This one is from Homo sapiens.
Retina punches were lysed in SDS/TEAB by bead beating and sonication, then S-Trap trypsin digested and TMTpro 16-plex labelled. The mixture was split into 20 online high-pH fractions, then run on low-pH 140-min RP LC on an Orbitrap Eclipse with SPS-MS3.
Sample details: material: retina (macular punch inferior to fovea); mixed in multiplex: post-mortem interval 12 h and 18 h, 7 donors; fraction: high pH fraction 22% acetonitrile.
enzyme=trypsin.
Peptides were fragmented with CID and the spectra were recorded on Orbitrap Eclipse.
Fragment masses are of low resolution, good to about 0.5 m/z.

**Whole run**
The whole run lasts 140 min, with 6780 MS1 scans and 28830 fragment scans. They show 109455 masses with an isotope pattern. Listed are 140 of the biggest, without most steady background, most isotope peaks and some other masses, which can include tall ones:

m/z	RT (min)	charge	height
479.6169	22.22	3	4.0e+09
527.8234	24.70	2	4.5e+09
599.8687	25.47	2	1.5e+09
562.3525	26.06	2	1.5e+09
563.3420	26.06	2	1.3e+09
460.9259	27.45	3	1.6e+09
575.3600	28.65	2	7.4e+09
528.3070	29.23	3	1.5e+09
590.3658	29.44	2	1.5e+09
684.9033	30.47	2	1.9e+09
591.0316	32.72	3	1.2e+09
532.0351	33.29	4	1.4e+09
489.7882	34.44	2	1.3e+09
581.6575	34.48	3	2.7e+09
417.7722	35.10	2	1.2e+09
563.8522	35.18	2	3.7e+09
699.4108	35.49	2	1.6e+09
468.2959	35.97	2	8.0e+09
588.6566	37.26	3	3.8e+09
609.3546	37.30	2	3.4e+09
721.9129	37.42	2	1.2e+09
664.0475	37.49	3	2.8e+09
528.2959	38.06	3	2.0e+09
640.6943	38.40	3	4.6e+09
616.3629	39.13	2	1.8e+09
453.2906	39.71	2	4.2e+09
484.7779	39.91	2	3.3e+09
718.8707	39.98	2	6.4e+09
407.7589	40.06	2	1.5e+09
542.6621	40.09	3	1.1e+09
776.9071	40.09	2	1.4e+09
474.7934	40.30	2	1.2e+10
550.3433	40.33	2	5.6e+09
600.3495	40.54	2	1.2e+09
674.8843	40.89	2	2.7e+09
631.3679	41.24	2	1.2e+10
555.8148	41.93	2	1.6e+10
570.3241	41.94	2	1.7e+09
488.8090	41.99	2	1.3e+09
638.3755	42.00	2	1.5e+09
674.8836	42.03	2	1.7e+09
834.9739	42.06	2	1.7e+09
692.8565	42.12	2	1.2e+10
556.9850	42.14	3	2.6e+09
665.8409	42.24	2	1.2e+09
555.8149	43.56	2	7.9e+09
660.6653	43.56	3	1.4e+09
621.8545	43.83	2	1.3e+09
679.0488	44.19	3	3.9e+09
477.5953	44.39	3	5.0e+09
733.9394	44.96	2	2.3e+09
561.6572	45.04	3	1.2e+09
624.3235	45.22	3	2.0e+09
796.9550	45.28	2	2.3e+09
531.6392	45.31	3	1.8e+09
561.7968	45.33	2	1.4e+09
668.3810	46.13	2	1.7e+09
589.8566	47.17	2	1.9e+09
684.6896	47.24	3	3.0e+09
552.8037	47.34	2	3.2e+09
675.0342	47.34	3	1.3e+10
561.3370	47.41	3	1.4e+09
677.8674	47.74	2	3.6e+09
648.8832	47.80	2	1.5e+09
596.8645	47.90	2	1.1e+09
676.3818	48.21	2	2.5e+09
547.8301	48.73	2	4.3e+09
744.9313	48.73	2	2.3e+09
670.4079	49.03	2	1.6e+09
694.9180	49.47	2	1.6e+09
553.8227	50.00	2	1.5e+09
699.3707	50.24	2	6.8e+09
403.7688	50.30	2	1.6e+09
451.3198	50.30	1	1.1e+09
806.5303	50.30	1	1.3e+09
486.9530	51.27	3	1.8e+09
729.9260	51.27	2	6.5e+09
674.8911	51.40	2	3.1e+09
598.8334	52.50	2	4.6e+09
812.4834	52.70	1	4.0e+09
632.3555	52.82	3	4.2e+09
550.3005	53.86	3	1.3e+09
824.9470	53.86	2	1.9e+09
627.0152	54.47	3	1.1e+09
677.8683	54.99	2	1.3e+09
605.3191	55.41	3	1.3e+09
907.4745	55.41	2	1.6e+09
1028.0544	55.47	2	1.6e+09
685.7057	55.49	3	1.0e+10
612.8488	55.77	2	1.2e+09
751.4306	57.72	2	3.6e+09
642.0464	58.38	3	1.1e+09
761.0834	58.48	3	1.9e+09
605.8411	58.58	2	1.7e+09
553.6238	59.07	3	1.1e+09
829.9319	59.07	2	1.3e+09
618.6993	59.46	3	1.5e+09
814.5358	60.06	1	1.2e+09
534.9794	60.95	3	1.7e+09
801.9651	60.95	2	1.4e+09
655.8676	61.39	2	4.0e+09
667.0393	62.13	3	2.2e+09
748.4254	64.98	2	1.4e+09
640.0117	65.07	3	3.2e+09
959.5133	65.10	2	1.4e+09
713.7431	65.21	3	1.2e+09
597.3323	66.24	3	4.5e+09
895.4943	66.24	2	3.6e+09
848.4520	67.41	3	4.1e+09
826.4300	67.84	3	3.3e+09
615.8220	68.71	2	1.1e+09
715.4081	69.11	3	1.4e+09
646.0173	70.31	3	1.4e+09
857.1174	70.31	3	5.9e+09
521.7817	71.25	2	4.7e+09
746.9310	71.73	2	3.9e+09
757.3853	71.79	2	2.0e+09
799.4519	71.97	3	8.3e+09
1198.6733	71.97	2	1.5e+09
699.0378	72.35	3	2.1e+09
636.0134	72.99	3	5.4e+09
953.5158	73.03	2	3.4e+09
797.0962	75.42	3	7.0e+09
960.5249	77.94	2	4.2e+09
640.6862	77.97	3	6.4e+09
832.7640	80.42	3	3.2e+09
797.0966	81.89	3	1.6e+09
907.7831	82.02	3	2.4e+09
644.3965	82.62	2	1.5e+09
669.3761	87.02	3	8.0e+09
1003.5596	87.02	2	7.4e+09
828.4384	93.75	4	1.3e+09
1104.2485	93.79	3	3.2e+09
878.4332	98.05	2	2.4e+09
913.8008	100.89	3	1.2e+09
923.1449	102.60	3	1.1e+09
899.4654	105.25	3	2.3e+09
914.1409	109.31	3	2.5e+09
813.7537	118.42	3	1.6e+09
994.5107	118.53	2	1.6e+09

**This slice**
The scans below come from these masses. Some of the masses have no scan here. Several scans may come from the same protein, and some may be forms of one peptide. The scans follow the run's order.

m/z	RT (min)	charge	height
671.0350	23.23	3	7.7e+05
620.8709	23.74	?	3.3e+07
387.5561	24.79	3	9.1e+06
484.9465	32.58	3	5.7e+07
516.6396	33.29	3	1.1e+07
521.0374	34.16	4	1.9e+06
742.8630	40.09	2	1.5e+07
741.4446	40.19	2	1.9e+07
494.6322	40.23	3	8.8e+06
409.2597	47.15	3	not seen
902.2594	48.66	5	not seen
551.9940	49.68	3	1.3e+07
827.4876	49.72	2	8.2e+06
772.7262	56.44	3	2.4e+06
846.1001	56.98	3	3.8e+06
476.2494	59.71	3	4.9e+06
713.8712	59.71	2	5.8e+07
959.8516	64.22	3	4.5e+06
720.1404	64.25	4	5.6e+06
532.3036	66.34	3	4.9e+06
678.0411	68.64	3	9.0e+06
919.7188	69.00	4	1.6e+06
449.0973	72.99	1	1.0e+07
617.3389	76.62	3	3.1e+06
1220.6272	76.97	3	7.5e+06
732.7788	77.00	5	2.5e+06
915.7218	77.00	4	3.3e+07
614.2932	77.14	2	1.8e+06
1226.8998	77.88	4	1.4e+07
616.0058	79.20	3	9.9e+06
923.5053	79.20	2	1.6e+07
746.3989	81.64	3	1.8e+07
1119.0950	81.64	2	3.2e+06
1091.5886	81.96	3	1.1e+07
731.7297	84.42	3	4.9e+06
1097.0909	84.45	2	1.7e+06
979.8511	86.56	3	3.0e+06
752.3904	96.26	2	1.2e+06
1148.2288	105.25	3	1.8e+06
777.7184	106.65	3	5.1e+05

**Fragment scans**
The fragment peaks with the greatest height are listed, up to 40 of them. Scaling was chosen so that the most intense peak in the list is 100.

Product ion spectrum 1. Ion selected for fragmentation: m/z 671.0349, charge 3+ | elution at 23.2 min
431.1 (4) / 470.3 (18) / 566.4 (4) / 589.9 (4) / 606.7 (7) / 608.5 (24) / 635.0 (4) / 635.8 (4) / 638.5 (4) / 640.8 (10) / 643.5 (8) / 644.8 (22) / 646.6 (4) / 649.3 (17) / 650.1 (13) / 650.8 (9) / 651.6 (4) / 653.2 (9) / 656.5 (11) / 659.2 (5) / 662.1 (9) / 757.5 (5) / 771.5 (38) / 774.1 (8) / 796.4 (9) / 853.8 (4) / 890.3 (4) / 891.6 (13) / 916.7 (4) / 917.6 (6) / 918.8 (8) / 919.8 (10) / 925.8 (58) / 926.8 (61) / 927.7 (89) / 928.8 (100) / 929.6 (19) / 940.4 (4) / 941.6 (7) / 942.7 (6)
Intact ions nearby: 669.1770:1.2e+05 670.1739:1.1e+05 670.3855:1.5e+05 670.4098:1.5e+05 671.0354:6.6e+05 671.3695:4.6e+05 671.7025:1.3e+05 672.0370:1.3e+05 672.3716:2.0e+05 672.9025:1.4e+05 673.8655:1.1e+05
Peptide matches:
1. [+304.2071]-C[+57.0215]TTEGQQK[+304.2071]PPTR [99%]
From: Vezatin (VEZT, Q9HBM0)
Peak assignments: y4 = 470.3, b2 = 566.4, y8(2+) = 608.5, b3-H2O = 649.3, b8(2+) = 771.5, y11(2+) = 774.1, b4 = 796.4

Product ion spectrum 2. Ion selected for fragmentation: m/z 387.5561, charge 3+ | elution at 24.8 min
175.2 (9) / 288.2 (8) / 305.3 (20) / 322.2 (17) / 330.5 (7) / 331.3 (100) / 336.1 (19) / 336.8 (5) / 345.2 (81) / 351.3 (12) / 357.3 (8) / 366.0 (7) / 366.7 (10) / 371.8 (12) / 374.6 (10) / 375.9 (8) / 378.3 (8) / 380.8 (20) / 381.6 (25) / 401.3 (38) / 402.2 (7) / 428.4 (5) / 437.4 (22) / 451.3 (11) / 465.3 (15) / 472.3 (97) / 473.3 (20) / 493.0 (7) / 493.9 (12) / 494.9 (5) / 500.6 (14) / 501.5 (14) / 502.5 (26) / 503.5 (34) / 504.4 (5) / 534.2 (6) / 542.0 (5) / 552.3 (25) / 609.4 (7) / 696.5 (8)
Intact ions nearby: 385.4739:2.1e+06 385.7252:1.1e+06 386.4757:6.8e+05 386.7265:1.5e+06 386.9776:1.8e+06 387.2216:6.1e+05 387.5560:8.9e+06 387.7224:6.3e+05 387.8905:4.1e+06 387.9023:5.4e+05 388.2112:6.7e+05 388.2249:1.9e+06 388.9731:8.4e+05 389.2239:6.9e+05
Peptide matches:
1. [+304.2071]-C[+57.0215]SHALIR [99%]
From: Putative hydrolase DDAH2 (DDAH2, O95865)
Peak assignments: y1 = 175.2, y2 = 288.2, y5(2+) = 305.3, b3(2+) = 345.2, b4-H2O(2+) = 371.8, b4(2+) = 380.8, parent-H2O(3+) = 381.6, y3 = 401.3, y3 M+1 = 402.2, b5-H2O(2+) = 428.4, b5(2+) or a1 = 437.4, b1 = 465.3, y4 = 472.3, y4 M+1 = 473.3, b6(2+) = 493.9, b2-H2O = 534.2, b2 = 552.3, y5 = 609.4, y6 = 696.5

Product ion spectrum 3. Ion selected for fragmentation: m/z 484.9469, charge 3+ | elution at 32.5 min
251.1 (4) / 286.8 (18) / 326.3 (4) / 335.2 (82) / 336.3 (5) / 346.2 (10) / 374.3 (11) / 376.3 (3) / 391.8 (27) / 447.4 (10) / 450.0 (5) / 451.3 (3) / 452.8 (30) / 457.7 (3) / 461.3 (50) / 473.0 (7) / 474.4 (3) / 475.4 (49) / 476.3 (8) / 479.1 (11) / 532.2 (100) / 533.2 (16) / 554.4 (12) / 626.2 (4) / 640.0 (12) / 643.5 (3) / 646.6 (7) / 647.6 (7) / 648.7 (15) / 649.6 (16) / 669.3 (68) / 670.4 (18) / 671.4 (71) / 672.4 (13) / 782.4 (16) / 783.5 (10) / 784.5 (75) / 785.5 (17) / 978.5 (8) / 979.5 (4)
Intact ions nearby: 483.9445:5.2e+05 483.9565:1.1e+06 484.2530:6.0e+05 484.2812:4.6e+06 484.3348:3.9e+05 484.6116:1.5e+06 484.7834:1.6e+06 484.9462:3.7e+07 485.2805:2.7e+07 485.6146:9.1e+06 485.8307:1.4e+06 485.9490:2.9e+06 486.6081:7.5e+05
Peptide matches:
1. [+304.2071]-AVPVLHGEGNR [99%]
From: Aryl-hydrocarbon-interacting protein-like 1 (AIPL1, Q9NZN9)
Peak assignments: b3(2+) = 286.8, y6-H2O(2+) = 326.3, y6(2+) = 335.2, y3 = 346.2, b1 = 376.3, y7(2+) = 391.8, a2 = 447.4, b6(2+) = 461.3, b2 = 475.4, b2 M+1 = 476.3, parent-H2O(3+) = 479.1, y5 = 532.2, y5 M+1 = 533.2, b8(2+) or b3-H2O = 554.4, b10(2+) = 640.0, a4 = 643.5, y6 = 669.3, y6 M+1 = 670.4, b4 = 671.4, b4 M+1 = 672.4, y7 = 782.4, y7 M+1 = 783.5, b5 = 784.5, b5 M+1 = 785.5

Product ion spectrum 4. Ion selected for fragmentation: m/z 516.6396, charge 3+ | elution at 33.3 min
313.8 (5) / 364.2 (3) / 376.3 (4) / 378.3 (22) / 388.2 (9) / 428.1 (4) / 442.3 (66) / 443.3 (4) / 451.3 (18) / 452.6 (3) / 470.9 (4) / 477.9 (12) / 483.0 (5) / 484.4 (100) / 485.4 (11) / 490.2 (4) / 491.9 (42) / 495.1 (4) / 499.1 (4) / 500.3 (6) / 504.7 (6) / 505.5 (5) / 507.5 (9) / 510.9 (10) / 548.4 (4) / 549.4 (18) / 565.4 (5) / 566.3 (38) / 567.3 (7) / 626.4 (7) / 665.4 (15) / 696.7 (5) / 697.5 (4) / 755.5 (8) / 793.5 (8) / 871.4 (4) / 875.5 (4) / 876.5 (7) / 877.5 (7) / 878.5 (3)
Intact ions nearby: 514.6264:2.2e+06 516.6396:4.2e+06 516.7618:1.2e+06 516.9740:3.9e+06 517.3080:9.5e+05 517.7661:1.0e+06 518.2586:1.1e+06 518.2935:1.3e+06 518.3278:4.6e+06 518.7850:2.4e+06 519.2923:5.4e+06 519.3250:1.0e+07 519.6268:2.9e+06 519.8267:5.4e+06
Peptide matches:
1. [+304.2071]-AHLEQVDK[+304.2071] [99%]
From: RING finger protein unkempt homolog (UNK, Q9C0B0)
Peak assignments: b3(2+) = 313.8, b1 = 376.3, b4(2+) = 378.3, y4-H2O(2+) = 388.2, b5(2+) = 442.3, y1 = 451.3, b6(2+) = 491.9, parent-H2O(3+) = 510.9, y2-H2O = 548.4, b7(2+) = 549.4, y2 = 566.3, y2 M+1 = 567.3, b3 = 626.4, y3 = 665.4, b4 = 755.5, y4 = 793.5

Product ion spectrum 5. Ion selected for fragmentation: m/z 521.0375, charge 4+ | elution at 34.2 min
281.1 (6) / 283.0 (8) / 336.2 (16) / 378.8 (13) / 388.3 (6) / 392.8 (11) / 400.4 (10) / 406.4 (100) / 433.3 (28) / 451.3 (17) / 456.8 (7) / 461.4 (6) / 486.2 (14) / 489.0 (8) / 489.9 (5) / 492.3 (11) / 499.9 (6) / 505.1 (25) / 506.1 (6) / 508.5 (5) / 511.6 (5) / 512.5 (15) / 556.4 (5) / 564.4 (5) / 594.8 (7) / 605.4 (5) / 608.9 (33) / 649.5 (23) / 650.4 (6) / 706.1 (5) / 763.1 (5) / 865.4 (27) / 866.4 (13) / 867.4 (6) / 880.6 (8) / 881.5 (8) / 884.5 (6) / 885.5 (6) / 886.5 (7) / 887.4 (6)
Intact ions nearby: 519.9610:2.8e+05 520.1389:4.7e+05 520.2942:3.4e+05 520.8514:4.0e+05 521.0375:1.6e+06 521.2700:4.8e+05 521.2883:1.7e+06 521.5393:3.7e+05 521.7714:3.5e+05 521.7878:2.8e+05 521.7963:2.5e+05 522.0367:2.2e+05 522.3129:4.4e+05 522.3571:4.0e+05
Peptide matches:
1. [+304.2071]-HDNIK[+304.2071]PSDEVYR [90%]
From: Pre-mRNA-processing factor 39 (PRPF39, Q86UA1)
Peak assignments: b3(2+) = 336.2, b4(2+) = 392.8, b5(3+) = 406.4, y7(2+) or y8(3+) = 433.3, b5(2+) = 608.9, y8(2+) = 649.5, y9(2+) = 706.1, y10(2+) = 763.1, y7 = 865.4, y7 M+1 = 866.4

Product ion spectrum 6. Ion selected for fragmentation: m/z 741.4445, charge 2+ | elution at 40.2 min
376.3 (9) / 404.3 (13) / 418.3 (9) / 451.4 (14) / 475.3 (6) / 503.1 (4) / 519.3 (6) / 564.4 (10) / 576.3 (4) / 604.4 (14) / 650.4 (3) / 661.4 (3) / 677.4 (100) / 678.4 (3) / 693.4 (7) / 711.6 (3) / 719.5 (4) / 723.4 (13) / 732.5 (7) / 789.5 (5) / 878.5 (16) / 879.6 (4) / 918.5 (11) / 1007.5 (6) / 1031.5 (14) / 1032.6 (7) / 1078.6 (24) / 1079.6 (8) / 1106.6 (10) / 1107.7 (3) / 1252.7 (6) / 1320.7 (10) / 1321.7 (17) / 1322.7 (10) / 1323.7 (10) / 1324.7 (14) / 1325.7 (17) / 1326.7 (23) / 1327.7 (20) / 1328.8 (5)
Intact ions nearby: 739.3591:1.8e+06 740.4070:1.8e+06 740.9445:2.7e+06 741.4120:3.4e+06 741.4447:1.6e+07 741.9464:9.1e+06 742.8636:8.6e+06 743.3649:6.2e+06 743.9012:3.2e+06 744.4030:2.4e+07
Peptide matches:
1. [+304.2071]-VAEGQELK[+304.2071] [99%]
From: Delta(14)-sterol reductase TM7SF2 (TM7SF2, O76062)
Peak assignments: a1 = 376.3, b1 = 404.3, y1 = 451.4, b2 = 475.3, y2 = 564.4, a3 = 576.3, b3 = 604.4, b4 = 661.4, y3 = 693.4, parent-H2O(2+) = 732.5, b5 = 789.5, y5 = 878.5, y5 M+1 = 879.6, b6 = 918.5, y6 = 1007.5, b7 = 1031.5, b7 M+1 = 1032.6, y7 = 1078.6, y7 M+1 = 1079.6

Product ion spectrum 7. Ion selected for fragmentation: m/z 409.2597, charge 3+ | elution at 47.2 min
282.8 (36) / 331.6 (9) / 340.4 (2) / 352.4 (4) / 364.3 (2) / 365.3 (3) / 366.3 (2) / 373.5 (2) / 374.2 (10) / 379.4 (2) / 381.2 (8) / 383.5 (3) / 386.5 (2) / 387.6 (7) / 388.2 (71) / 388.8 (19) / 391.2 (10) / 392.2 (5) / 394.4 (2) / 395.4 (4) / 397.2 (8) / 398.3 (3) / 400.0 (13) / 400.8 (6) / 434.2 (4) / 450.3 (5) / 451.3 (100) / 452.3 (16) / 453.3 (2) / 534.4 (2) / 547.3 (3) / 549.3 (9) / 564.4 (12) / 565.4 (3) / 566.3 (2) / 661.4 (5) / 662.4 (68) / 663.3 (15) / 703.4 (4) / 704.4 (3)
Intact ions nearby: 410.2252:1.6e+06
Peptide matches:
1. AVHGSLPIK[+304.2071] [85%]
From: Pre-mRNA-processing factor 39 (PRPF39, Q86UA1)
Peak assignments: y2(2+) or b6(2+) = 282.8, b7(2+) = 331.6, b4 = 365.3, b8(2+) or y4(2+) = 388.2, y1 = 451.3, y2 = 564.4, y3 = 661.4, b7 = 662.4, b7 M+1 = 663.3

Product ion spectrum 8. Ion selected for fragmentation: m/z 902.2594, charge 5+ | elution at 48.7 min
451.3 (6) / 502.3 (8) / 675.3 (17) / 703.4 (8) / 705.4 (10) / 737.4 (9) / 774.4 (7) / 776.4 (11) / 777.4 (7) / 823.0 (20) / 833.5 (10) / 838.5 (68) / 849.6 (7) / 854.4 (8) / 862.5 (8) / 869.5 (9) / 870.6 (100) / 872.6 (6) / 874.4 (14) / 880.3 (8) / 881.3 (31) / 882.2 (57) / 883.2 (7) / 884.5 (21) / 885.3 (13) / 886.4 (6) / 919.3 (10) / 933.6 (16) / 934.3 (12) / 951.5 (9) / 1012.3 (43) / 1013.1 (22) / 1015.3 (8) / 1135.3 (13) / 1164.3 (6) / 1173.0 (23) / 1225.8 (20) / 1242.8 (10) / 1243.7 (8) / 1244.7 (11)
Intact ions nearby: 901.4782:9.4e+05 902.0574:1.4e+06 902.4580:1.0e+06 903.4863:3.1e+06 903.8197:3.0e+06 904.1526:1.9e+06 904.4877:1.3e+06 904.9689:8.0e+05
Peptide matches:
1. [+304.2071]-VSTLAGPSSDDENEEESK[+304.2071]PEK[+304.2071]EDEPQEDAK[+304.2071] selected as M+1 [80%]
From: E3 ubiquitin-protein ligase HECTD1 (HECTD1, Q9ULT8), if the peptide is right
Peak assignments: y1 = 451.3, b4 = 705.4, b5 = 776.4, b5 M+1 = 777.4, b6 = 833.5, y16(3+) = 934.3, y12(2+) = 1012.3, y18(3+) = 1015.3, b18(2+) = 1242.8

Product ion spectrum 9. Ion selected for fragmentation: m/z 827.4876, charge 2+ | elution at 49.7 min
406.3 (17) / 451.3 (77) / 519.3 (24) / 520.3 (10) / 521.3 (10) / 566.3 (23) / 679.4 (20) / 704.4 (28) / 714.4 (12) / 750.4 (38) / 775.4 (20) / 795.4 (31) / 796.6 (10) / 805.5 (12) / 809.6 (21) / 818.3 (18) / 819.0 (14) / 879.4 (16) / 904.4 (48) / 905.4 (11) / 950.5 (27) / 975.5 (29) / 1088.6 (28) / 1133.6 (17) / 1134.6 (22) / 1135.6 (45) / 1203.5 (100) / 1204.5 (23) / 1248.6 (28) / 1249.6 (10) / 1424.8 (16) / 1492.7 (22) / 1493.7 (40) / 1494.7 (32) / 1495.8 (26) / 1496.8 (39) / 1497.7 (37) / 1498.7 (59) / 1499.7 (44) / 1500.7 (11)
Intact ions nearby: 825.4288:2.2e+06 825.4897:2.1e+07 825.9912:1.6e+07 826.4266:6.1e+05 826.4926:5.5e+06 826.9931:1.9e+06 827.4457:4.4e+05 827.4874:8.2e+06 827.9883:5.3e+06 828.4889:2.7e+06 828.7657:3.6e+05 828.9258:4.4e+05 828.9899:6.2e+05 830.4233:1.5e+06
Peptide matches:
1. [+304.2071]-TLGQAEALDK[+304.2071] [99%]
From: Adenylate kinase 4, mitochondrial (AK4, P27144)
Peak assignments: b1 = 406.3, y1 = 451.3, b2 = 519.3, b2 M+1 = 520.3, y2 = 566.3, y3 = 679.4, b4 = 704.4, y4 = 750.4, b5 = 775.4, parent-H2O(2+) = 818.3, y5 = 879.4, b6 = 904.4, b6 M+1 = 905.4, y6 = 950.5, b7 = 975.5, b8 = 1088.6, y8 = 1135.6, b9 = 1203.5, b9 M+1 = 1204.5, y9 = 1248.6, y9 M+1 = 1249.6

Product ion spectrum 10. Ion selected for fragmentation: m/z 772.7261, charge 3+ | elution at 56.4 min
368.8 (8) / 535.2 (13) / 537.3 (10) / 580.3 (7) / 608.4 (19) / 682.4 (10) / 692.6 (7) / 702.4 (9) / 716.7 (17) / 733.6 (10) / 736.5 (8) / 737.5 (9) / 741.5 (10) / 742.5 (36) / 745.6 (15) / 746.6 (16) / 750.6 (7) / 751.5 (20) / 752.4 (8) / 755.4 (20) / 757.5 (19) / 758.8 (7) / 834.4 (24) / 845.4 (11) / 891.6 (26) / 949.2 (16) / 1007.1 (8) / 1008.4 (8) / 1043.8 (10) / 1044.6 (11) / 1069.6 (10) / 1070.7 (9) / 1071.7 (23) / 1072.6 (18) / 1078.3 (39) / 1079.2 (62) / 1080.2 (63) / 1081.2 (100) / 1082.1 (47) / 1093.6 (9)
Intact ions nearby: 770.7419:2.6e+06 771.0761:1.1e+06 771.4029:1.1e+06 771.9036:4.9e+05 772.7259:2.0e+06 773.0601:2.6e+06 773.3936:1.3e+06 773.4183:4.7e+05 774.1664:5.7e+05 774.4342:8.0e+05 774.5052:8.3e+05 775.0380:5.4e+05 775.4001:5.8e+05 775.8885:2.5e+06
Peptide matches:
1. [+304.2071]-DDFYYLSQEDK[+304.2071]ER [99%]
From: Vezatin (VEZT, Q9HBM0)
Peak assignments: y3(2+) = 368.8, b2 = 535.2, b3 = 682.4, b9(2+) = 733.6, y4-NH3 = 834.4, b4 = 845.4, y11(2+) = 891.6, y12(2+) = 949.2, b11(2+) = 1007.1, b5 = 1008.4, b12(2+) = 1071.7

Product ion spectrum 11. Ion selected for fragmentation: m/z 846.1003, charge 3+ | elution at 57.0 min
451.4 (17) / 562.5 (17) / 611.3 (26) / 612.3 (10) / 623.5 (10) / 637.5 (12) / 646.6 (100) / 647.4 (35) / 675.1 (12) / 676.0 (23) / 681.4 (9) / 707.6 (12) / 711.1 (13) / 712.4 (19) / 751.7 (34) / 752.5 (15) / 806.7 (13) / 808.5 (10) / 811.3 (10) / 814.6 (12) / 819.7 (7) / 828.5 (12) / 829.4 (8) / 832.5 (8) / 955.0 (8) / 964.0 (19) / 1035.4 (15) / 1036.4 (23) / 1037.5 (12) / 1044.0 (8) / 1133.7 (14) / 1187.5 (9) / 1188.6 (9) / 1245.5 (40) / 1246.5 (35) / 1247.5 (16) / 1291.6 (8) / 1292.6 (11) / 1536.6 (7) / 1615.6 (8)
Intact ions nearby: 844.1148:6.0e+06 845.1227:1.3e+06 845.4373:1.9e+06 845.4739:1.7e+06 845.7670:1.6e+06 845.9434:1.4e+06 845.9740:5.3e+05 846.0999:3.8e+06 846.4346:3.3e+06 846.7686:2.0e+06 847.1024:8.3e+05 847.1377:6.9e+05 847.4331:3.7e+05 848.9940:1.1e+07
Peptide matches:
1. [+304.2071]-SDPDGGDSPLPASGGPLTC[+57.0215]K[+304.2071] [90%]
From: Zinc finger protein 687 (ZNF687, Q8N1G0)
Peak assignments: y1 = 451.4, y8(2+) = 562.5, y2 = 611.3, y2 M+1 = 612.3, b10(2+) = 623.5, y10(2+) = 646.6, b12(2+) = 707.6, y3 = 712.4, y12(2+) = 751.7, b8 = 1035.4, y7 = 1036.4, y7 M+1 = 1037.5, b10 = 1245.5, b10 M+1 = 1246.5, y10 = 1291.6

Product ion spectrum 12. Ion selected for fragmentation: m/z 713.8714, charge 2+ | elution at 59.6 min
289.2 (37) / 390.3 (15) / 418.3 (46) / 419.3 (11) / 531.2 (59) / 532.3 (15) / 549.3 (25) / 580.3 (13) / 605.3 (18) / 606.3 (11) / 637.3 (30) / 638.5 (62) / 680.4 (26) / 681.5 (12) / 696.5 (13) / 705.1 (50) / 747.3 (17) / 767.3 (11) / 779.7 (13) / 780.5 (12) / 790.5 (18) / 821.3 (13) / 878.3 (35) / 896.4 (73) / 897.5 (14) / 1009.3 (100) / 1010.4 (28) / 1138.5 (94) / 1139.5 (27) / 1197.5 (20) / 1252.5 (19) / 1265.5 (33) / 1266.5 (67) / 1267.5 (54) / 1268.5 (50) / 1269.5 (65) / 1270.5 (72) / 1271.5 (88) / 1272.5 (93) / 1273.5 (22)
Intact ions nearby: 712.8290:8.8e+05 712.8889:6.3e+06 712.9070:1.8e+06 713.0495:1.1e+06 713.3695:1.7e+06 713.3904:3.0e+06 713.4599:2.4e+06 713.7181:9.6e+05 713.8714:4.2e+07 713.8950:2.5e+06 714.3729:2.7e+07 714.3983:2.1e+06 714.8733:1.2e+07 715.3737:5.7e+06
Peptide matches:
1. [+304.2071]-LMMSELENR [99%]
From: Adenylate kinase 4, mitochondrial (AK4, P27144)
Peak assignments: y2 = 289.2, a1 = 390.3, b1 = 418.3, b1 M+1 = 419.3, y4 = 531.2, y4 M+1 = 532.3, b2 = 549.3, b3 = 680.4, b3 M+1 = 681.5, parent-H2O(2+) = 705.1, y6 = 747.3, b4 = 767.3, y7 = 878.3, b5 = 896.4, b5 M+1 = 897.5, y8 = 1009.3, y8 M+1 = 1010.4, b7 = 1138.5, b7 M+1 = 1139.5, b8 = 1252.5

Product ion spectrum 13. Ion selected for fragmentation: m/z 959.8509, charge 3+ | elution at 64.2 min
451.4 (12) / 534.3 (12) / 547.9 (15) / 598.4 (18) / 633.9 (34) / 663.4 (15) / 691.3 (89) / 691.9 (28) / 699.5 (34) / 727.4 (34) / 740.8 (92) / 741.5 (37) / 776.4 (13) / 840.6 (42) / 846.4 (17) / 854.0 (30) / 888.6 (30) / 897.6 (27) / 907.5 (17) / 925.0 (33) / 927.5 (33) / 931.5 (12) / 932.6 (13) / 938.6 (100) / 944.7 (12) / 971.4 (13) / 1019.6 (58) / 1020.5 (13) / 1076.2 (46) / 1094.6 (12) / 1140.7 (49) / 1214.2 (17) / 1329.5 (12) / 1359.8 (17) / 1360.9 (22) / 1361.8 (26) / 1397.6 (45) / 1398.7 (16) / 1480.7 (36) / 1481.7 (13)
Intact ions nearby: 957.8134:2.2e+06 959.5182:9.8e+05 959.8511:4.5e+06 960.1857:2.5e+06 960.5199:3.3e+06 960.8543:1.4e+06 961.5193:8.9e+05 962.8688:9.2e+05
Peptide matches:
1. [+304.2071]-K[+304.2071]EVEGDDVPESIMLEM[+15.9949]K[+304.2071] [99%]
From: Heterogeneous nuclear ribonucleoprotein U-like protein 2 (HNRNPUL2, Q1KMD3)
Peak assignments: y1 = 451.4, b4(2+) = 547.9, y2 = 598.4, b6(2+) = 633.9, b7(2+) = 691.3, y9(2+) = 699.5, y3 = 727.4, b8(2+) = 740.8, y4 = 840.6, b10(2+) = 854.0, b11-H2O(2+) = 888.6, b11(2+) = 897.6, y5 = 971.4, b13(2+) = 1019.6, b14(2+) = 1076.2, b4 = 1094.6, b15(2+) = 1140.7, b16(2+) = 1214.2, y9 = 1397.6, y9 M+1 = 1398.7, b8 = 1480.7, b8 M+1 = 1481.7

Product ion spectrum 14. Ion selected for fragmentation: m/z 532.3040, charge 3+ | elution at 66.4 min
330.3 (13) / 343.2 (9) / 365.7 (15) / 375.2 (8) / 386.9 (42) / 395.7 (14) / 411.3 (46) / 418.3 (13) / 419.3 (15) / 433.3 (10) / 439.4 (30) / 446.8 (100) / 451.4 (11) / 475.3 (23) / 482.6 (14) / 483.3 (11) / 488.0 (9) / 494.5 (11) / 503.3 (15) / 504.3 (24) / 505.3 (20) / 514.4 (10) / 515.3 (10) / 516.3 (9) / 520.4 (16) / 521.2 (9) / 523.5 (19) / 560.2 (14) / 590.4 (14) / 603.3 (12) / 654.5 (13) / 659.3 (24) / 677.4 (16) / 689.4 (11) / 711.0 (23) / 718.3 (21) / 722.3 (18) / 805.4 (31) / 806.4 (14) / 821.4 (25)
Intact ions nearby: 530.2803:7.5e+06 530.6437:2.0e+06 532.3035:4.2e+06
Peptide matches:
1. [+304.2071]-ATISLSDSDLLR [99%]
From: ATP-dependent RNA helicase DHX30 (DHX30, Q7L2E3)
Peak assignments: b6(2+) = 439.4, y9(2+) = 503.3, b3 = 590.4, y5 = 603.3, b10(2+) = 654.5, b4-H2O = 659.3, b4 = 677.4, b11(2+) = 711.0, y6 = 718.3, y7 = 805.4, y7 M+1 = 806.4

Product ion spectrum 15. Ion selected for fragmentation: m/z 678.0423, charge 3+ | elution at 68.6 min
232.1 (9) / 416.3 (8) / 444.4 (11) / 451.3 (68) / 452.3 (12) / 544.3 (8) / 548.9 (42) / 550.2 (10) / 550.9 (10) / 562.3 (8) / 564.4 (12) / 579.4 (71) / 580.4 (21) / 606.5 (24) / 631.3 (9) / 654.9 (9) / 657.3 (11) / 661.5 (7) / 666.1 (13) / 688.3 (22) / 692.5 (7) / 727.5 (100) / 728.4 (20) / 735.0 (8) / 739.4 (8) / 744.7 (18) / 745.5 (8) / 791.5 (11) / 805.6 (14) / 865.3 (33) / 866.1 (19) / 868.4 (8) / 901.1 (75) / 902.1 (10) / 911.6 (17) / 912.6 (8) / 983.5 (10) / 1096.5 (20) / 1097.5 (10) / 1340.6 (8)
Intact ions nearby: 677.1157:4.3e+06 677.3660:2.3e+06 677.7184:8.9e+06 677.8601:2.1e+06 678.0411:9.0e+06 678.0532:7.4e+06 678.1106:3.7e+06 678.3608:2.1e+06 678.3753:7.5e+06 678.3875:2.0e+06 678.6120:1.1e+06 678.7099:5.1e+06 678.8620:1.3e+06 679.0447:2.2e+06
Peptide matches:
1. [+304.2071]-TLGYEDLDELQK[+304.2071] [99%]
From: Aryl-hydrocarbon-interacting protein-like 1 (AIPL1, Q9NZN9)
Peak assignments: y1 = 451.3, y1 M+1 = 452.3, b7(2+) = 548.9, y2-NH3 = 562.3, y2 = 579.4, y2 M+1 = 580.4, b8(2+) = 606.5, y3 = 692.5, b10(2+) = 727.5, b4 = 739.4, b11(2+) = 791.5, b5 = 868.4, b6 = 983.5, b7 = 1096.5, b7 M+1 = 1097.5, b9 = 1340.6

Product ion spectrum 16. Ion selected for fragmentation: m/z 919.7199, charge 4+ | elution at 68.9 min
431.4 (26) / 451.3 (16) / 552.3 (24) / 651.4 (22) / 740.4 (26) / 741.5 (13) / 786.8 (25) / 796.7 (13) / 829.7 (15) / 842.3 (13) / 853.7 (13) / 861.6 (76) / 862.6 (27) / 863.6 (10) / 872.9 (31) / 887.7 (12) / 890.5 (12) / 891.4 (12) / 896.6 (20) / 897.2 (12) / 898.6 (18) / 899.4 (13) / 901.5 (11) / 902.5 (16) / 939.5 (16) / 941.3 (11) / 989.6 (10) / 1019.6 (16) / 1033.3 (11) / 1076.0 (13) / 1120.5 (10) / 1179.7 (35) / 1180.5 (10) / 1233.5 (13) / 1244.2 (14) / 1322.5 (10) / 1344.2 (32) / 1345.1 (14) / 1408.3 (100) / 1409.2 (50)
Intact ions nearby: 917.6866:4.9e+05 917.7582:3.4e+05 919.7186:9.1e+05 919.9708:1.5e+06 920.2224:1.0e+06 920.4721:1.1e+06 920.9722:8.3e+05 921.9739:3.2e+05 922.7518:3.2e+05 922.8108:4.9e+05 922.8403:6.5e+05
Peptide matches:
1. [+304.2071]-C[+57.0215]DYM[+15.9949]DEVTYGELEK[+304.2071]EEAQPIVTK[+304.2071] [99%]
From: Heterogeneous nuclear ribonucleoprotein U-like protein 2 (HNRNPUL2, Q1KMD3)
Peak assignments: y5(2+) = 431.4, y1 = 451.3, y2 = 552.3, y3 = 651.4, b11(2+) or y17-H2O(3+) = 842.3, y5 = 861.6, y5 M+1 = 862.6, b4 = 890.5, y6 = 989.6, b14(2+) = 1179.7, b7 = 1233.5, b15(2+) = 1244.2, b17(2+) = 1344.2, b18(2+) = 1408.3

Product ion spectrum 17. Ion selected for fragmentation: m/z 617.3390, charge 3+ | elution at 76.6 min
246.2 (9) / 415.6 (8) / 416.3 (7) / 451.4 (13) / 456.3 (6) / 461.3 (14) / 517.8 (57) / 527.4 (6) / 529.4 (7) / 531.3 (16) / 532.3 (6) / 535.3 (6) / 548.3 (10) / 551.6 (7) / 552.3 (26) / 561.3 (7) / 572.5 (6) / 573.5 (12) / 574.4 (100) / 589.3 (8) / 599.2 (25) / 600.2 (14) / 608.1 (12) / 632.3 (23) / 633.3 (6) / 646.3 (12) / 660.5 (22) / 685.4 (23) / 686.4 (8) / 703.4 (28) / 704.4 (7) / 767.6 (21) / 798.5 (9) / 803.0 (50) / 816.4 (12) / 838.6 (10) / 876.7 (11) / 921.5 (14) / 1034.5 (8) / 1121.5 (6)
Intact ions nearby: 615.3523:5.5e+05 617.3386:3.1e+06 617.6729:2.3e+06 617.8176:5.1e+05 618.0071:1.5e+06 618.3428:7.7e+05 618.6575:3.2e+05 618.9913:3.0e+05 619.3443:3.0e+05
Peptide matches:
1. [+304.2071]-LEDC[+57.0215]VLLATDVAAR [99%]
From: ATP-dependent RNA helicase DDX24 (DDX24, Q9GZR7)
Peak assignments: y2 = 246.2, y4 = 416.3, y9-H2O(2+) = 456.3, b5(2+) = 461.3, b6(2+) = 517.8, b2-H2O = 529.4, y5 = 531.3, y5 M+1 = 532.3, b7(2+) = 574.4, y6 = 632.3, y6 M+1 = 633.3, b9(2+) = 660.5, y7-H2O = 685.4, y7-H2O M+1 = 686.4, y7 = 703.4, y7 M+1 = 704.4, b11(2+) = 767.6, y8-H2O = 798.5, b12(2+) = 803.0, y8 = 816.4, b13(2+) = 838.6, b5 = 921.5, b6 = 1034.5

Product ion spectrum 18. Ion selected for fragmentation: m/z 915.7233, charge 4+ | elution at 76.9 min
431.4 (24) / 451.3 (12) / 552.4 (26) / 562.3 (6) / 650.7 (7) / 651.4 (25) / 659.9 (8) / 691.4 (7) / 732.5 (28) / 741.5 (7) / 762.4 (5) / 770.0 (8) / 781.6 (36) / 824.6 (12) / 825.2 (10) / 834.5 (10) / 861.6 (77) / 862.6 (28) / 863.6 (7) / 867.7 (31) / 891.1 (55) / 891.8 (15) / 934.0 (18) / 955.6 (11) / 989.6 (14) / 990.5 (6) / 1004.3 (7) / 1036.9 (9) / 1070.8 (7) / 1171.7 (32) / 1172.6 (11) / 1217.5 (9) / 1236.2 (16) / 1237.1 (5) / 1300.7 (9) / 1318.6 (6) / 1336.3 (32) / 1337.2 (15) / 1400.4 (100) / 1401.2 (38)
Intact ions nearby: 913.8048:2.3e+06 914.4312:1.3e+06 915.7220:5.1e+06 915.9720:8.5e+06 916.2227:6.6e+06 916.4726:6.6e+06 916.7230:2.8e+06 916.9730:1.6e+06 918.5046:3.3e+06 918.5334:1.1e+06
Compared with scan 16, the neutral mass is about 15.99 Da lighter. The peaks in common include that scan's y1, y2, y3, y5, y5(2+) and y6. Shifted by that mass, divided by the ion's charge: that scan's b7 to 1217.5, b15(2+) to 1236.2, b18(2+) to 1400.4.
Peptide matches:
1. [+304.2071]-C[+57.0215]DYMDEVTYGELEK[+304.2071]EEAQPIVTK[+304.2071] [99%]
From: Heterogeneous nuclear ribonucleoprotein U-like protein 2 (HNRNPUL2, Q1KMD3)
Peak assignments: y5(2+) = 431.4, y1 = 451.3, y2 = 552.4, b2-H2O = 562.3, y3 = 651.4, y9(2+) or b8(2+) = 659.9, b9(2+) = 741.5, b10(2+) = 770.0, y15(3+) = 781.6, b11(2+) = 834.5, y5 = 861.6, y5 M+1 = 862.6, b12(2+) or y18(3+) = 891.1, b13(2+) = 955.6, y6 = 989.6, y6 M+1 = 990.5, y15(2+) or b14(2+) = 1171.7, b7 = 1217.5, b15(2+) = 1236.2, b16(2+) or y9-H2O = 1300.7, b8 = 1318.6, y18(2+) or b17(2+) = 1336.3, b18(2+) = 1400.4

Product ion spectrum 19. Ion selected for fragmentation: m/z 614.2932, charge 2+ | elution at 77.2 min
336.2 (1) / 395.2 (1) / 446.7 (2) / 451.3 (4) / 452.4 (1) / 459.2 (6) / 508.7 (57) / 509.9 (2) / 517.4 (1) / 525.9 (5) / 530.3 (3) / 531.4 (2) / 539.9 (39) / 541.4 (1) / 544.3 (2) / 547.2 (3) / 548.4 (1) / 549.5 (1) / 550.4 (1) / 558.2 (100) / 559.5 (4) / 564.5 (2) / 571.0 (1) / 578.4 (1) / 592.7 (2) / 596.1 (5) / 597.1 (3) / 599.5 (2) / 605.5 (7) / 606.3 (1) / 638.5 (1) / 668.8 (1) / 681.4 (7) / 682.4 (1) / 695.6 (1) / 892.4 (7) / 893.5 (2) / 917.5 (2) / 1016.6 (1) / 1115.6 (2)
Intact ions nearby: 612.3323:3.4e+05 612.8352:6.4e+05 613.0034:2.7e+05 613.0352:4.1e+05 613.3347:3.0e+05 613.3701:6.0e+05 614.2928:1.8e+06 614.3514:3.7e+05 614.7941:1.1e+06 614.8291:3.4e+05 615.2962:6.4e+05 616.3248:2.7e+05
Peptide matches: not identified

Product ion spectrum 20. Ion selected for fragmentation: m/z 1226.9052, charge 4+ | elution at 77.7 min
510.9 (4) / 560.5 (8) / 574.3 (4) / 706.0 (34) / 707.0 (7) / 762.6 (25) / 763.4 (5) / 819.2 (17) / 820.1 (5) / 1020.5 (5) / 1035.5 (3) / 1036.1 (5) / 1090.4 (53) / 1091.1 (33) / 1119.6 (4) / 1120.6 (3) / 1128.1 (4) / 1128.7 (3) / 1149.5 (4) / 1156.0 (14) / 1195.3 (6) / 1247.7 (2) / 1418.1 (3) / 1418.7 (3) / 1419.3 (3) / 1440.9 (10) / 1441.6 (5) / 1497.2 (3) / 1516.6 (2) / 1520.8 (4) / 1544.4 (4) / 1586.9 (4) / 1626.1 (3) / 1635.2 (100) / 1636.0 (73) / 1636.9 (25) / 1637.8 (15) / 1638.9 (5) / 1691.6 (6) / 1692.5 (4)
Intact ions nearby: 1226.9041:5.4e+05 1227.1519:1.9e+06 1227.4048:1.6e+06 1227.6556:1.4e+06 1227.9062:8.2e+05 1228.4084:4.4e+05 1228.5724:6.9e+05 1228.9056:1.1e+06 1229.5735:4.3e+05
Peptide matches:
1. [+304.2071]-VAVSTEEVQYLIPPESQVEK[+304.2071]PVAEDEPAAGDK[+304.2071]PAAAEQ [90%]
From: Coiled-coil domain-containing protein 32 (CCDC32, Q9BV29)
Peak assignments: b3 = 574.3, b10(2+) = 706.0, b5 or b11(2+) = 762.6, b12(2+) = 819.2, b7 = 1020.5, y18(2+) = 1035.5, y26(3+) = 1090.4, b8 = 1119.6, b8 M+1 = 1120.6, y27(3+) = 1128.1, b9 = 1247.7, b32(3+) = 1440.9, b22(2+) = 1516.6, y26(2+) = 1635.2, y27(2+) = 1691.6

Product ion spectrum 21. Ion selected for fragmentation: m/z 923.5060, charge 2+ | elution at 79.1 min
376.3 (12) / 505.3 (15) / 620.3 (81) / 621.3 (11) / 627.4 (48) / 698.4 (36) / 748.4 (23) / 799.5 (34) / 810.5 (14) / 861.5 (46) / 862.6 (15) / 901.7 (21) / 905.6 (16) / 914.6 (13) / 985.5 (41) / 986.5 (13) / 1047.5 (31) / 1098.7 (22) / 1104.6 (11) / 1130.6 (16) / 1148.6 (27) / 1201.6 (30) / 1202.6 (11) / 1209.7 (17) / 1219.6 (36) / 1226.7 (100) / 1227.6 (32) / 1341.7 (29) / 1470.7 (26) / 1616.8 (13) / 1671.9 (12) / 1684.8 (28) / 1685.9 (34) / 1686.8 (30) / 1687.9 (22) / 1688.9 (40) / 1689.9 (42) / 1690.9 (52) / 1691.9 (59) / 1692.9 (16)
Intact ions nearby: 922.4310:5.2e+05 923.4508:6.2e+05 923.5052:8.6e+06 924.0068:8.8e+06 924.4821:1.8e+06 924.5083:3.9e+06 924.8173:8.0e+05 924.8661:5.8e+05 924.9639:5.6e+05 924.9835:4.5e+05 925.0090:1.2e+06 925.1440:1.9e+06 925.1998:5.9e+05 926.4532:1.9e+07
Peptide matches:
1. [+304.2071]-AEDQLWTAPELLR [99%]
From: Retinal guanylyl cyclase 1 (GUCY2D, Q02846)
Peak assignments: b1 = 376.3, b2 = 505.3, b3 = 620.3, b3 M+1 = 621.3, y5 = 627.4, y6 = 698.4, b4 = 748.4, y7 = 799.5, b5 = 861.5, b5 M+1 = 862.6, parent-H2O(2+) = 914.6, y8 = 985.5, y8 M+1 = 986.5, b6 = 1047.5, y9 = 1098.7, b7-H2O = 1130.6, b7 = 1148.6, b8-H2O = 1201.6, y10-NH3 = 1209.7, b8 = 1219.6, y10 = 1226.7, y10 M+1 = 1227.6, y11 = 1341.7, y12 = 1470.7, b12 = 1671.9

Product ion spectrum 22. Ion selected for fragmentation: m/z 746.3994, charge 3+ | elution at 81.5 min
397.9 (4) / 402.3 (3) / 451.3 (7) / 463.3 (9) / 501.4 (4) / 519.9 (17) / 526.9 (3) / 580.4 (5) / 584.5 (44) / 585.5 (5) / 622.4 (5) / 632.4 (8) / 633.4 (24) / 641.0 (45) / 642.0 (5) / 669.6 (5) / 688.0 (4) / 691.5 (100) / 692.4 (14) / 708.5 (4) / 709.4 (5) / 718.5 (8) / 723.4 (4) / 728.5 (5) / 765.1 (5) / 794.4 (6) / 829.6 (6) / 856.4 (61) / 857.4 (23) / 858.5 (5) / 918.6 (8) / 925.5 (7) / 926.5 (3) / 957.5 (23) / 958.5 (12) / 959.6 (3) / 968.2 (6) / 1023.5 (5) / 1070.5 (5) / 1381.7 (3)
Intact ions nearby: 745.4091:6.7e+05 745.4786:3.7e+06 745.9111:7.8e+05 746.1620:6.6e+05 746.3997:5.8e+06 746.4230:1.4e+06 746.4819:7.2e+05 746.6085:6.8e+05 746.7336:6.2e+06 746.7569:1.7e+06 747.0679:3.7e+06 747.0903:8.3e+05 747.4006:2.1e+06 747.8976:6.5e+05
Peptide matches:
1. [+304.2071]-SAPYAMLELTPEEVVQR [99%]
From: Retinal guanylyl cyclase 1 (GUCY2D, Q02846)
Peak assignments: y3 = 402.3, b2 = 463.3, y4 = 501.4, b7(2+) = 519.9, y9-H2O(2+) = 526.9, b8(2+) = 584.5, b9(2+) = 641.0, b10(2+) = 691.5, b4 = 723.4, b5 = 794.4, y7 = 856.4, y7 M+1 = 857.4, b14(2+) = 918.6, b6 = 925.5, b6 M+1 = 926.5, y8 = 957.5, y8 M+1 = 958.5, b15(2+) = 968.2, y9 = 1070.5, b10 = 1381.7

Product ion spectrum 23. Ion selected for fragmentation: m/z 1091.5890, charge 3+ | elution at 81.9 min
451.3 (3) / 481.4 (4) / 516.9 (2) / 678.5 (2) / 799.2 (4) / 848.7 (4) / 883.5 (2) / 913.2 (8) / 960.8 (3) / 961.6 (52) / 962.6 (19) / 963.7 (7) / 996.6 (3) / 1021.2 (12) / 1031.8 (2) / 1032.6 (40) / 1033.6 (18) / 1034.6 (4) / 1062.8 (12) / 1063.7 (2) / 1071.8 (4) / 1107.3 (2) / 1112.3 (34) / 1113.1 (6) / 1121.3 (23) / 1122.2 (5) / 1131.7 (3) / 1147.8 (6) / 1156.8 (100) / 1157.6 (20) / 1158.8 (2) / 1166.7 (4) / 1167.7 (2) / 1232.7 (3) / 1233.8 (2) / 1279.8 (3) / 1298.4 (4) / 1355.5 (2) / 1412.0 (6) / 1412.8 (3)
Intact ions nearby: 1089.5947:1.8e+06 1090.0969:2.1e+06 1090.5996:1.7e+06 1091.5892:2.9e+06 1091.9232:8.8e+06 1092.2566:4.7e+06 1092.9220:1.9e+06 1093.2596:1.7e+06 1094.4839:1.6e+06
Peptide matches:
1. [+304.2071]-HNVEVLGILSDDVETDTVAPGENLK[+304.2071] [99%]
From: Eukaryotic peptide chain release factor GTP-binding subunit ERF3A (GSPT1, P15170)
Peak assignments: y1 = 451.3, y6(2+) = 481.4, y7(2+) = 516.9, y3 = 678.5, b12(2+) = 799.2, b13(2+) = 848.7, b5 = 883.5, b14(2+) = 913.2, y6 = 961.6, y6 M+1 = 962.6, b6 = 996.6, b16(2+) = 1021.2, y7 = 1032.6, y7 M+1 = 1033.6, b17-H2O(2+) = 1062.8, b17(2+) = 1071.8, b18-H2O(2+) = 1112.3, b18(2+) = 1121.3, y8 = 1131.7, b19(2+) = 1156.8, b8 = 1166.7, b8 M+1 = 1167.7, y9 = 1232.7, b9 = 1279.8, b22(2+) = 1298.4, b24(2+) = 1412.0

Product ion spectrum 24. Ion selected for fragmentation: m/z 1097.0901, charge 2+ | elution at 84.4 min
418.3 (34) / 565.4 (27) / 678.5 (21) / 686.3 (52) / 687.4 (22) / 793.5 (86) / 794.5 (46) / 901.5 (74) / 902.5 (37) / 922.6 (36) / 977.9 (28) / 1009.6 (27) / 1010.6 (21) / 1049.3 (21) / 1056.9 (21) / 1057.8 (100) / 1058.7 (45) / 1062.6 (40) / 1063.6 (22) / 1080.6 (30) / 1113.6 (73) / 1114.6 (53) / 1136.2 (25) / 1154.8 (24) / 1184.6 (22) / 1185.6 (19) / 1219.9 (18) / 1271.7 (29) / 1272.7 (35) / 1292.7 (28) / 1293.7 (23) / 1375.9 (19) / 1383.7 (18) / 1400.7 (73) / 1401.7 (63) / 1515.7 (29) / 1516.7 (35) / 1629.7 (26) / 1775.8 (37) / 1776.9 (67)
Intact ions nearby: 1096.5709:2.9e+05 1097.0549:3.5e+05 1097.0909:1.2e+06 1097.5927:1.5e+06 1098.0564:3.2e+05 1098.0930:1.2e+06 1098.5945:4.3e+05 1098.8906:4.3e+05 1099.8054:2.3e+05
Peptide matches:
1. [+304.2071]-IFLDESAPDNVLEVTAR [99%]
From: E3 ubiquitin-protein ligase HECTD1 (HECTD1, Q9ULT8)
Peak assignments: b1 = 418.3, b2 = 565.4, b3 = 678.5, b4 = 793.5, b4 M+1 = 794.5, y8 = 901.5, y8 M+1 = 902.5, b5 = 922.6, b6 = 1009.6, b6 M+1 = 1010.6, b7-H2O = 1062.6, b7-H2O M+1 = 1063.6, b7 = 1080.6, y10 = 1113.6, y10 M+1 = 1114.6, y11 = 1184.6, y11 M+1 = 1185.6, y12 = 1271.7, b9 = 1292.7, b9 M+1 = 1293.7, y13-NH3 = 1383.7, y13 = 1400.7, y13 M+1 = 1401.7, y14 = 1515.7, y16 = 1775.8

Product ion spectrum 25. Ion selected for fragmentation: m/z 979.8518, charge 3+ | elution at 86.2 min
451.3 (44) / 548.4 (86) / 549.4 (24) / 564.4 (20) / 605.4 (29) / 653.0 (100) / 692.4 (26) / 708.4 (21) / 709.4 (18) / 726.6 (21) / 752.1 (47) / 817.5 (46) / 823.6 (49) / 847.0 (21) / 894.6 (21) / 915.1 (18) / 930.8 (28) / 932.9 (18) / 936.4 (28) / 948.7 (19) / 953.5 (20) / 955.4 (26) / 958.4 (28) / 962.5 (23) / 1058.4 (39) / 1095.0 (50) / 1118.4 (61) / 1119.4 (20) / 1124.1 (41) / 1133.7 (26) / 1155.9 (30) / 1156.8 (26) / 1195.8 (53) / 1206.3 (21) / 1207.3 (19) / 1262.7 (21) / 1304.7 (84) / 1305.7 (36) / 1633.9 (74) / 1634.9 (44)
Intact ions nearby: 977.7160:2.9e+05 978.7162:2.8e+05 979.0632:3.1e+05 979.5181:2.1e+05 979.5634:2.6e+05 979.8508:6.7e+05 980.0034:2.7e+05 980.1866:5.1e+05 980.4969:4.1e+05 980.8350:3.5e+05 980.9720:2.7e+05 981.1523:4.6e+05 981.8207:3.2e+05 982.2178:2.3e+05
Peptide matches:
1. [+304.2071]-TLDLSNN[+0.9840]QLSEIPAELADC[+57.0215]PK[+304.2071] [55%]
2. [+304.2071]-TLDLSN[+0.9840]NQLSEIPAELADC[+57.0215]PK[+304.2071] [25%]
3. [+304.2071]-TLDLSNNQ[+0.9840]LSEIPAELADC[+57.0215]PK[+304.2071] [10%]
From: Leucine-rich repeat-containing protein 47 (LRRC47, Q8N1G4)
Peak assignments for the leading candidate: y1 = 451.3, y2 = 548.4, y2 M+1 = 549.4, y9(2+) or b9(2+) = 653.0, y3 = 708.4, b11-H2O(2+) = 752.1, y12(2+) or b12(2+) = 817.5, y4 = 823.6, y5 = 894.6, b6 = 948.7, b17(2+) = 1058.4, b19(2+) = 1195.8, y9 or b9 = 1304.7, y12 or b12 = 1633.9

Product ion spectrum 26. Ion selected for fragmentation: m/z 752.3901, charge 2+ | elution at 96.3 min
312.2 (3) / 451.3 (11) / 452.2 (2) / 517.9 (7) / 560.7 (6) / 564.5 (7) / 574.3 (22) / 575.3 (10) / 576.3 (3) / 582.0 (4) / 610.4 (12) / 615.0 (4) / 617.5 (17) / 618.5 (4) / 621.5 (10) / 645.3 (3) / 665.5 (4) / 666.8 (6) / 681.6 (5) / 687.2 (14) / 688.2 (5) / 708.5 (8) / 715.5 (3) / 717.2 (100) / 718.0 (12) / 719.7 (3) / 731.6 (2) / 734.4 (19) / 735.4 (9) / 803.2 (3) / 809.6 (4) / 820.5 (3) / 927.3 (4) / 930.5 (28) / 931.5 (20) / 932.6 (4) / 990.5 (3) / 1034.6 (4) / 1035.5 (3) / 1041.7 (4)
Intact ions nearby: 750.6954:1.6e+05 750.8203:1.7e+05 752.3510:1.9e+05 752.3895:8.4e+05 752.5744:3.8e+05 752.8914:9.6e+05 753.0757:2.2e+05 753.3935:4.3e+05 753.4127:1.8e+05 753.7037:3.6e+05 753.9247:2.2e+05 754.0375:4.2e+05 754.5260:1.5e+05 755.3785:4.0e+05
Peptide matches:
1. [+304.2071]-YGYEIPVDML [75%]
From: Proteasome subunit alpha type-6 (PSMA6, P60900), if the peptide is right
Peak assignments: y5 = 574.3, y5 M+1 = 575.3, y6 = 687.2, b5 = 930.5, b5 M+1 = 931.5

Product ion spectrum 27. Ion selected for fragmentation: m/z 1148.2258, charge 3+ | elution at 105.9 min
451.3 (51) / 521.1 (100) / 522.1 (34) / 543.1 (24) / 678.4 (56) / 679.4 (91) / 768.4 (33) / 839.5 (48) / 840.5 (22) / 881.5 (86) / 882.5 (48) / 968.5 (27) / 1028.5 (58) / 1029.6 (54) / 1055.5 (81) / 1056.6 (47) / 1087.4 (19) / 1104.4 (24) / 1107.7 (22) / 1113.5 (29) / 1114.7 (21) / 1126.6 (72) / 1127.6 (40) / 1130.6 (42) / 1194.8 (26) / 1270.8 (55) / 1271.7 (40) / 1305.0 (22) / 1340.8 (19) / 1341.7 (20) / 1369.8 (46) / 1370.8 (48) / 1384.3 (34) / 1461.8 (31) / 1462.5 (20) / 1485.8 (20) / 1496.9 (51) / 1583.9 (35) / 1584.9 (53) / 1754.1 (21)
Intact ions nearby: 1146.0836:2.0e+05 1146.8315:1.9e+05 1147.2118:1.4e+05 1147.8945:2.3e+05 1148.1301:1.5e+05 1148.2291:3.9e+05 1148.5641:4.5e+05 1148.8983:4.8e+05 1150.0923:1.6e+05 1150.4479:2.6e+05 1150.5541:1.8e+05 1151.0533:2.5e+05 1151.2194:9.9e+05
Peptide matches:
1. [+304.2071]-YSN[+0.9840]VIFLEVDVDDC[+57.0215]QDVASEC[+57.0215]EVK[+304.2071] [40%]
2. [+304.2071]-YSNVIFLEVDVDDC[+57.0215]Q[+0.9840]DVASEC[+57.0215]EVK[+304.2071] [15%]
From: Thioredoxin (TXN, P10599), if the peptide is right
Peak assignments for the leading candidate: y1 = 451.3, y3 = 679.4, y4 = 839.5, y4 M+1 = 840.5, y5 = 968.5, y6 = 1055.5, y6 M+1 = 1056.6, y7 = 1126.6, y7 M+1 = 1127.6, b18(2+) = 1194.8, y9 = 1340.8, b9 = 1370.8, b10 = 1485.8, b23(2+) = 1496.9, b11 = 1584.9

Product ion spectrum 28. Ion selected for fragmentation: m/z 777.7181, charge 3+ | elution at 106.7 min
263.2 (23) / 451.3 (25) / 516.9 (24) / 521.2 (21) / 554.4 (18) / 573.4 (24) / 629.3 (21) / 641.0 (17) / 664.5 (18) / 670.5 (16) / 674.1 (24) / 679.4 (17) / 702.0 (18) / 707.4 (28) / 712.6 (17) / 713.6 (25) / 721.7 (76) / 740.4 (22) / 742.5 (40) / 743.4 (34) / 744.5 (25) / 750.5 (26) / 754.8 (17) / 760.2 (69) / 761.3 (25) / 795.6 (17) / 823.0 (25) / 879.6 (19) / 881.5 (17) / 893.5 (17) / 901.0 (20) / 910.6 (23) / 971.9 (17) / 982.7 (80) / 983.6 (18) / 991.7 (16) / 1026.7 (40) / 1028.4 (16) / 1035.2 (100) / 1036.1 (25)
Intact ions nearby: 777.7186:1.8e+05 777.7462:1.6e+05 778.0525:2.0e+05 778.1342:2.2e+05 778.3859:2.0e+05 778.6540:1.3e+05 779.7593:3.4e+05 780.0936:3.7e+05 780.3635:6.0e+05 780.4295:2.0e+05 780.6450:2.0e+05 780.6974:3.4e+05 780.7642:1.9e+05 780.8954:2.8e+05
Peptide matches:
1. [+304.2071]-LC[+57.0215]EPEVLNSLEETYSPF [60%]
From: Zinc finger CCCH domain-containing protein 14 (ZC3H14, Q6PJT7), if the peptide is right
Peak assignments: y2 = 263.2, b9(2+) = 674.1, a3 = 679.4, b3 = 707.4, b10-H2O(2+) = 721.7, b13-H2O(2+) = 901.0, b14-H2O(2+) = 982.7, b14(2+) = 991.7, b15(2+) = 1035.2

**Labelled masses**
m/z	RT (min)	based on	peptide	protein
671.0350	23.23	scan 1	[+304.2071]-C[+57.0215]TTEGQQK[+304.2071]PPTR	VEZT
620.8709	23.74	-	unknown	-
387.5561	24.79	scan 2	[+304.2071]-C[+57.0215]SHALIR	DDAH2
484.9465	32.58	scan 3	[+304.2071]-AVPVLHGEGNR	AIPL1
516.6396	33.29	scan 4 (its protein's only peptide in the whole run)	[+304.2071]-AHLEQVDK[+304.2071]	UNK (rests on one peptide)
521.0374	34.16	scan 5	[+304.2071]-HDNIK[+304.2071]PSDEVYR	PRPF39
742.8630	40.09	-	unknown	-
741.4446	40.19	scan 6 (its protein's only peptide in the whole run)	[+304.2071]-VAEGQELK[+304.2071]	TM7SF2 (rests on one peptide)
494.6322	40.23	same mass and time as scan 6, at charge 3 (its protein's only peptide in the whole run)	[+304.2071]-VAEGQELK[+304.2071]	TM7SF2 (rests on one peptide)
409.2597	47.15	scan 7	AVHGSLPIK[+304.2071]	PRPF39
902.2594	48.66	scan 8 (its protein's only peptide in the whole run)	[+304.2071]-VSTLAGPSSDDENEEESK[+304.2071]PEK[+304.2071]EDEPQEDAK[+304.2071] selected as M+1 (uncertain)	HECTD1, if the peptide is right (rests on one peptide)
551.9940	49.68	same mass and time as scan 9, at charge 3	[+304.2071]-TLGQAEALDK[+304.2071]	AK4
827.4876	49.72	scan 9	[+304.2071]-TLGQAEALDK[+304.2071]	AK4
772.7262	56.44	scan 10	[+304.2071]-DDFYYLSQEDK[+304.2071]ER	VEZT
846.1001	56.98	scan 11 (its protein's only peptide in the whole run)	[+304.2071]-SDPDGGDSPLPASGGPLTC[+57.0215]K[+304.2071]	ZNF687 (rests on one peptide)
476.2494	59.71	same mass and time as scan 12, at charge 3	[+304.2071]-LMMSELENR	AK4
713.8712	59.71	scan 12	[+304.2071]-LMMSELENR	AK4
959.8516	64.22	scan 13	[+304.2071]-K[+304.2071]EVEGDDVPESIMLEM[+15.9949]K[+304.2071]	HNRNPUL2
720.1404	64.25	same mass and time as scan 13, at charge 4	[+304.2071]-K[+304.2071]EVEGDDVPESIMLEM[+15.9949]K[+304.2071]	HNRNPUL2
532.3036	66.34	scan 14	[+304.2071]-ATISLSDSDLLR	DHX30
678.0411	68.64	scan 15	[+304.2071]-TLGYEDLDELQK[+304.2071]	AIPL1
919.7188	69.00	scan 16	[+304.2071]-C[+57.0215]DYM[+15.9949]DEVTYGELEK[+304.2071]EEAQPIVTK[+304.2071]	HNRNPUL2
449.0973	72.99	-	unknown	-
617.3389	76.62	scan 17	[+304.2071]-LEDC[+57.0215]VLLATDVAAR	DDX24
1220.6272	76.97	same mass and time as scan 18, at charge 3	[+304.2071]-C[+57.0215]DYMDEVTYGELEK[+304.2071]EEAQPIVTK[+304.2071]	HNRNPUL2
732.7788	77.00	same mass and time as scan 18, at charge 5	[+304.2071]-C[+57.0215]DYMDEVTYGELEK[+304.2071]EEAQPIVTK[+304.2071]	HNRNPUL2
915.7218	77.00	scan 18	[+304.2071]-C[+57.0215]DYMDEVTYGELEK[+304.2071]EEAQPIVTK[+304.2071]	HNRNPUL2
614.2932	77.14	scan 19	unknown	-
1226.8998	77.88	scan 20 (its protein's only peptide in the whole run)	[+304.2071]-VAVSTEEVQYLIPPESQVEK[+304.2071]PVAEDEPAAGDK[+304.2071]PAAAEQ	CCDC32 (rests on one peptide)
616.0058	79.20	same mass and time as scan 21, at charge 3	[+304.2071]-AEDQLWTAPELLR	GUCY2D
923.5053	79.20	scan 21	[+304.2071]-AEDQLWTAPELLR	GUCY2D
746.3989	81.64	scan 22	[+304.2071]-SAPYAMLELTPEEVVQR	GUCY2D
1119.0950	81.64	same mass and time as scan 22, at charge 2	[+304.2071]-SAPYAMLELTPEEVVQR	GUCY2D
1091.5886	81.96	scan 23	[+304.2071]-HNVEVLGILSDDVETDTVAPGENLK[+304.2071]	GSPT1
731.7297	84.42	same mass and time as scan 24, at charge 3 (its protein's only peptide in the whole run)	[+304.2071]-IFLDESAPDNVLEVTAR	HECTD1 (rests on one peptide)
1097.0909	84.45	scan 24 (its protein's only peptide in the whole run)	[+304.2071]-IFLDESAPDNVLEVTAR	HECTD1 (rests on one peptide)
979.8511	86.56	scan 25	[+304.2071]-TLDLSNN[+0.9840]QLSEIPAELADC[+57.0215]PK[+304.2071] (site uncertain)	LRRC47
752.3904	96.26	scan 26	[+304.2071]-YGYEIPVDML (uncertain)	PSMA6, if the peptide is right
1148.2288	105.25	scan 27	[+304.2071]-YSN[+0.9840]VIFLEVDVDDC[+57.0215]QDVASEC[+57.0215]EVK[+304.2071] (only a guess)	TXN, if the peptide is right
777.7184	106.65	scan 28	[+304.2071]-LC[+57.0215]EPEVLNSLEETYSPF (uncertain)	ZC3H14, if the peptide is right

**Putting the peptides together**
- Scans 1 and 10: 2 peptides of Vezatin (VEZT, Q9HBM0). These scans cover residues 41-52 and 559-571 of its 779 residues.
- Scans 3 and 15: 2 peptides of Aryl-hydrocarbon-interacting protein-like 1 (AIPL1, Q9NZN9). These scans cover residues 131-142 and 177-187 of its 384 residues.
- Scans 5 and 7: 2 peptides of Pre-mRNA-processing factor 39 (PRPF39, Q86UA1). These scans cover residues 142-153 and 556-564 of its 669 residues.
- Scans 9 and 12: 2 peptides of Adenylate kinase 4, mitochondrial (AK4, P27144). These scans cover residues 72-80 and 93-102 of its 223 residues.
- Scans 13, 16 and 18: 2 peptides of Heterogeneous nuclear ribonucleoprotein U-like protein 2 (HNRNPUL2, Q1KMD3). These scans cover residues 577-593 and 602-624 of its 747 residues.
- Scans 21 and 22: 2 peptides of Retinal guanylyl cyclase 1 (GUCY2D, Q02846). These scans cover residues 703-715 and 743-759 of its 1103 residues.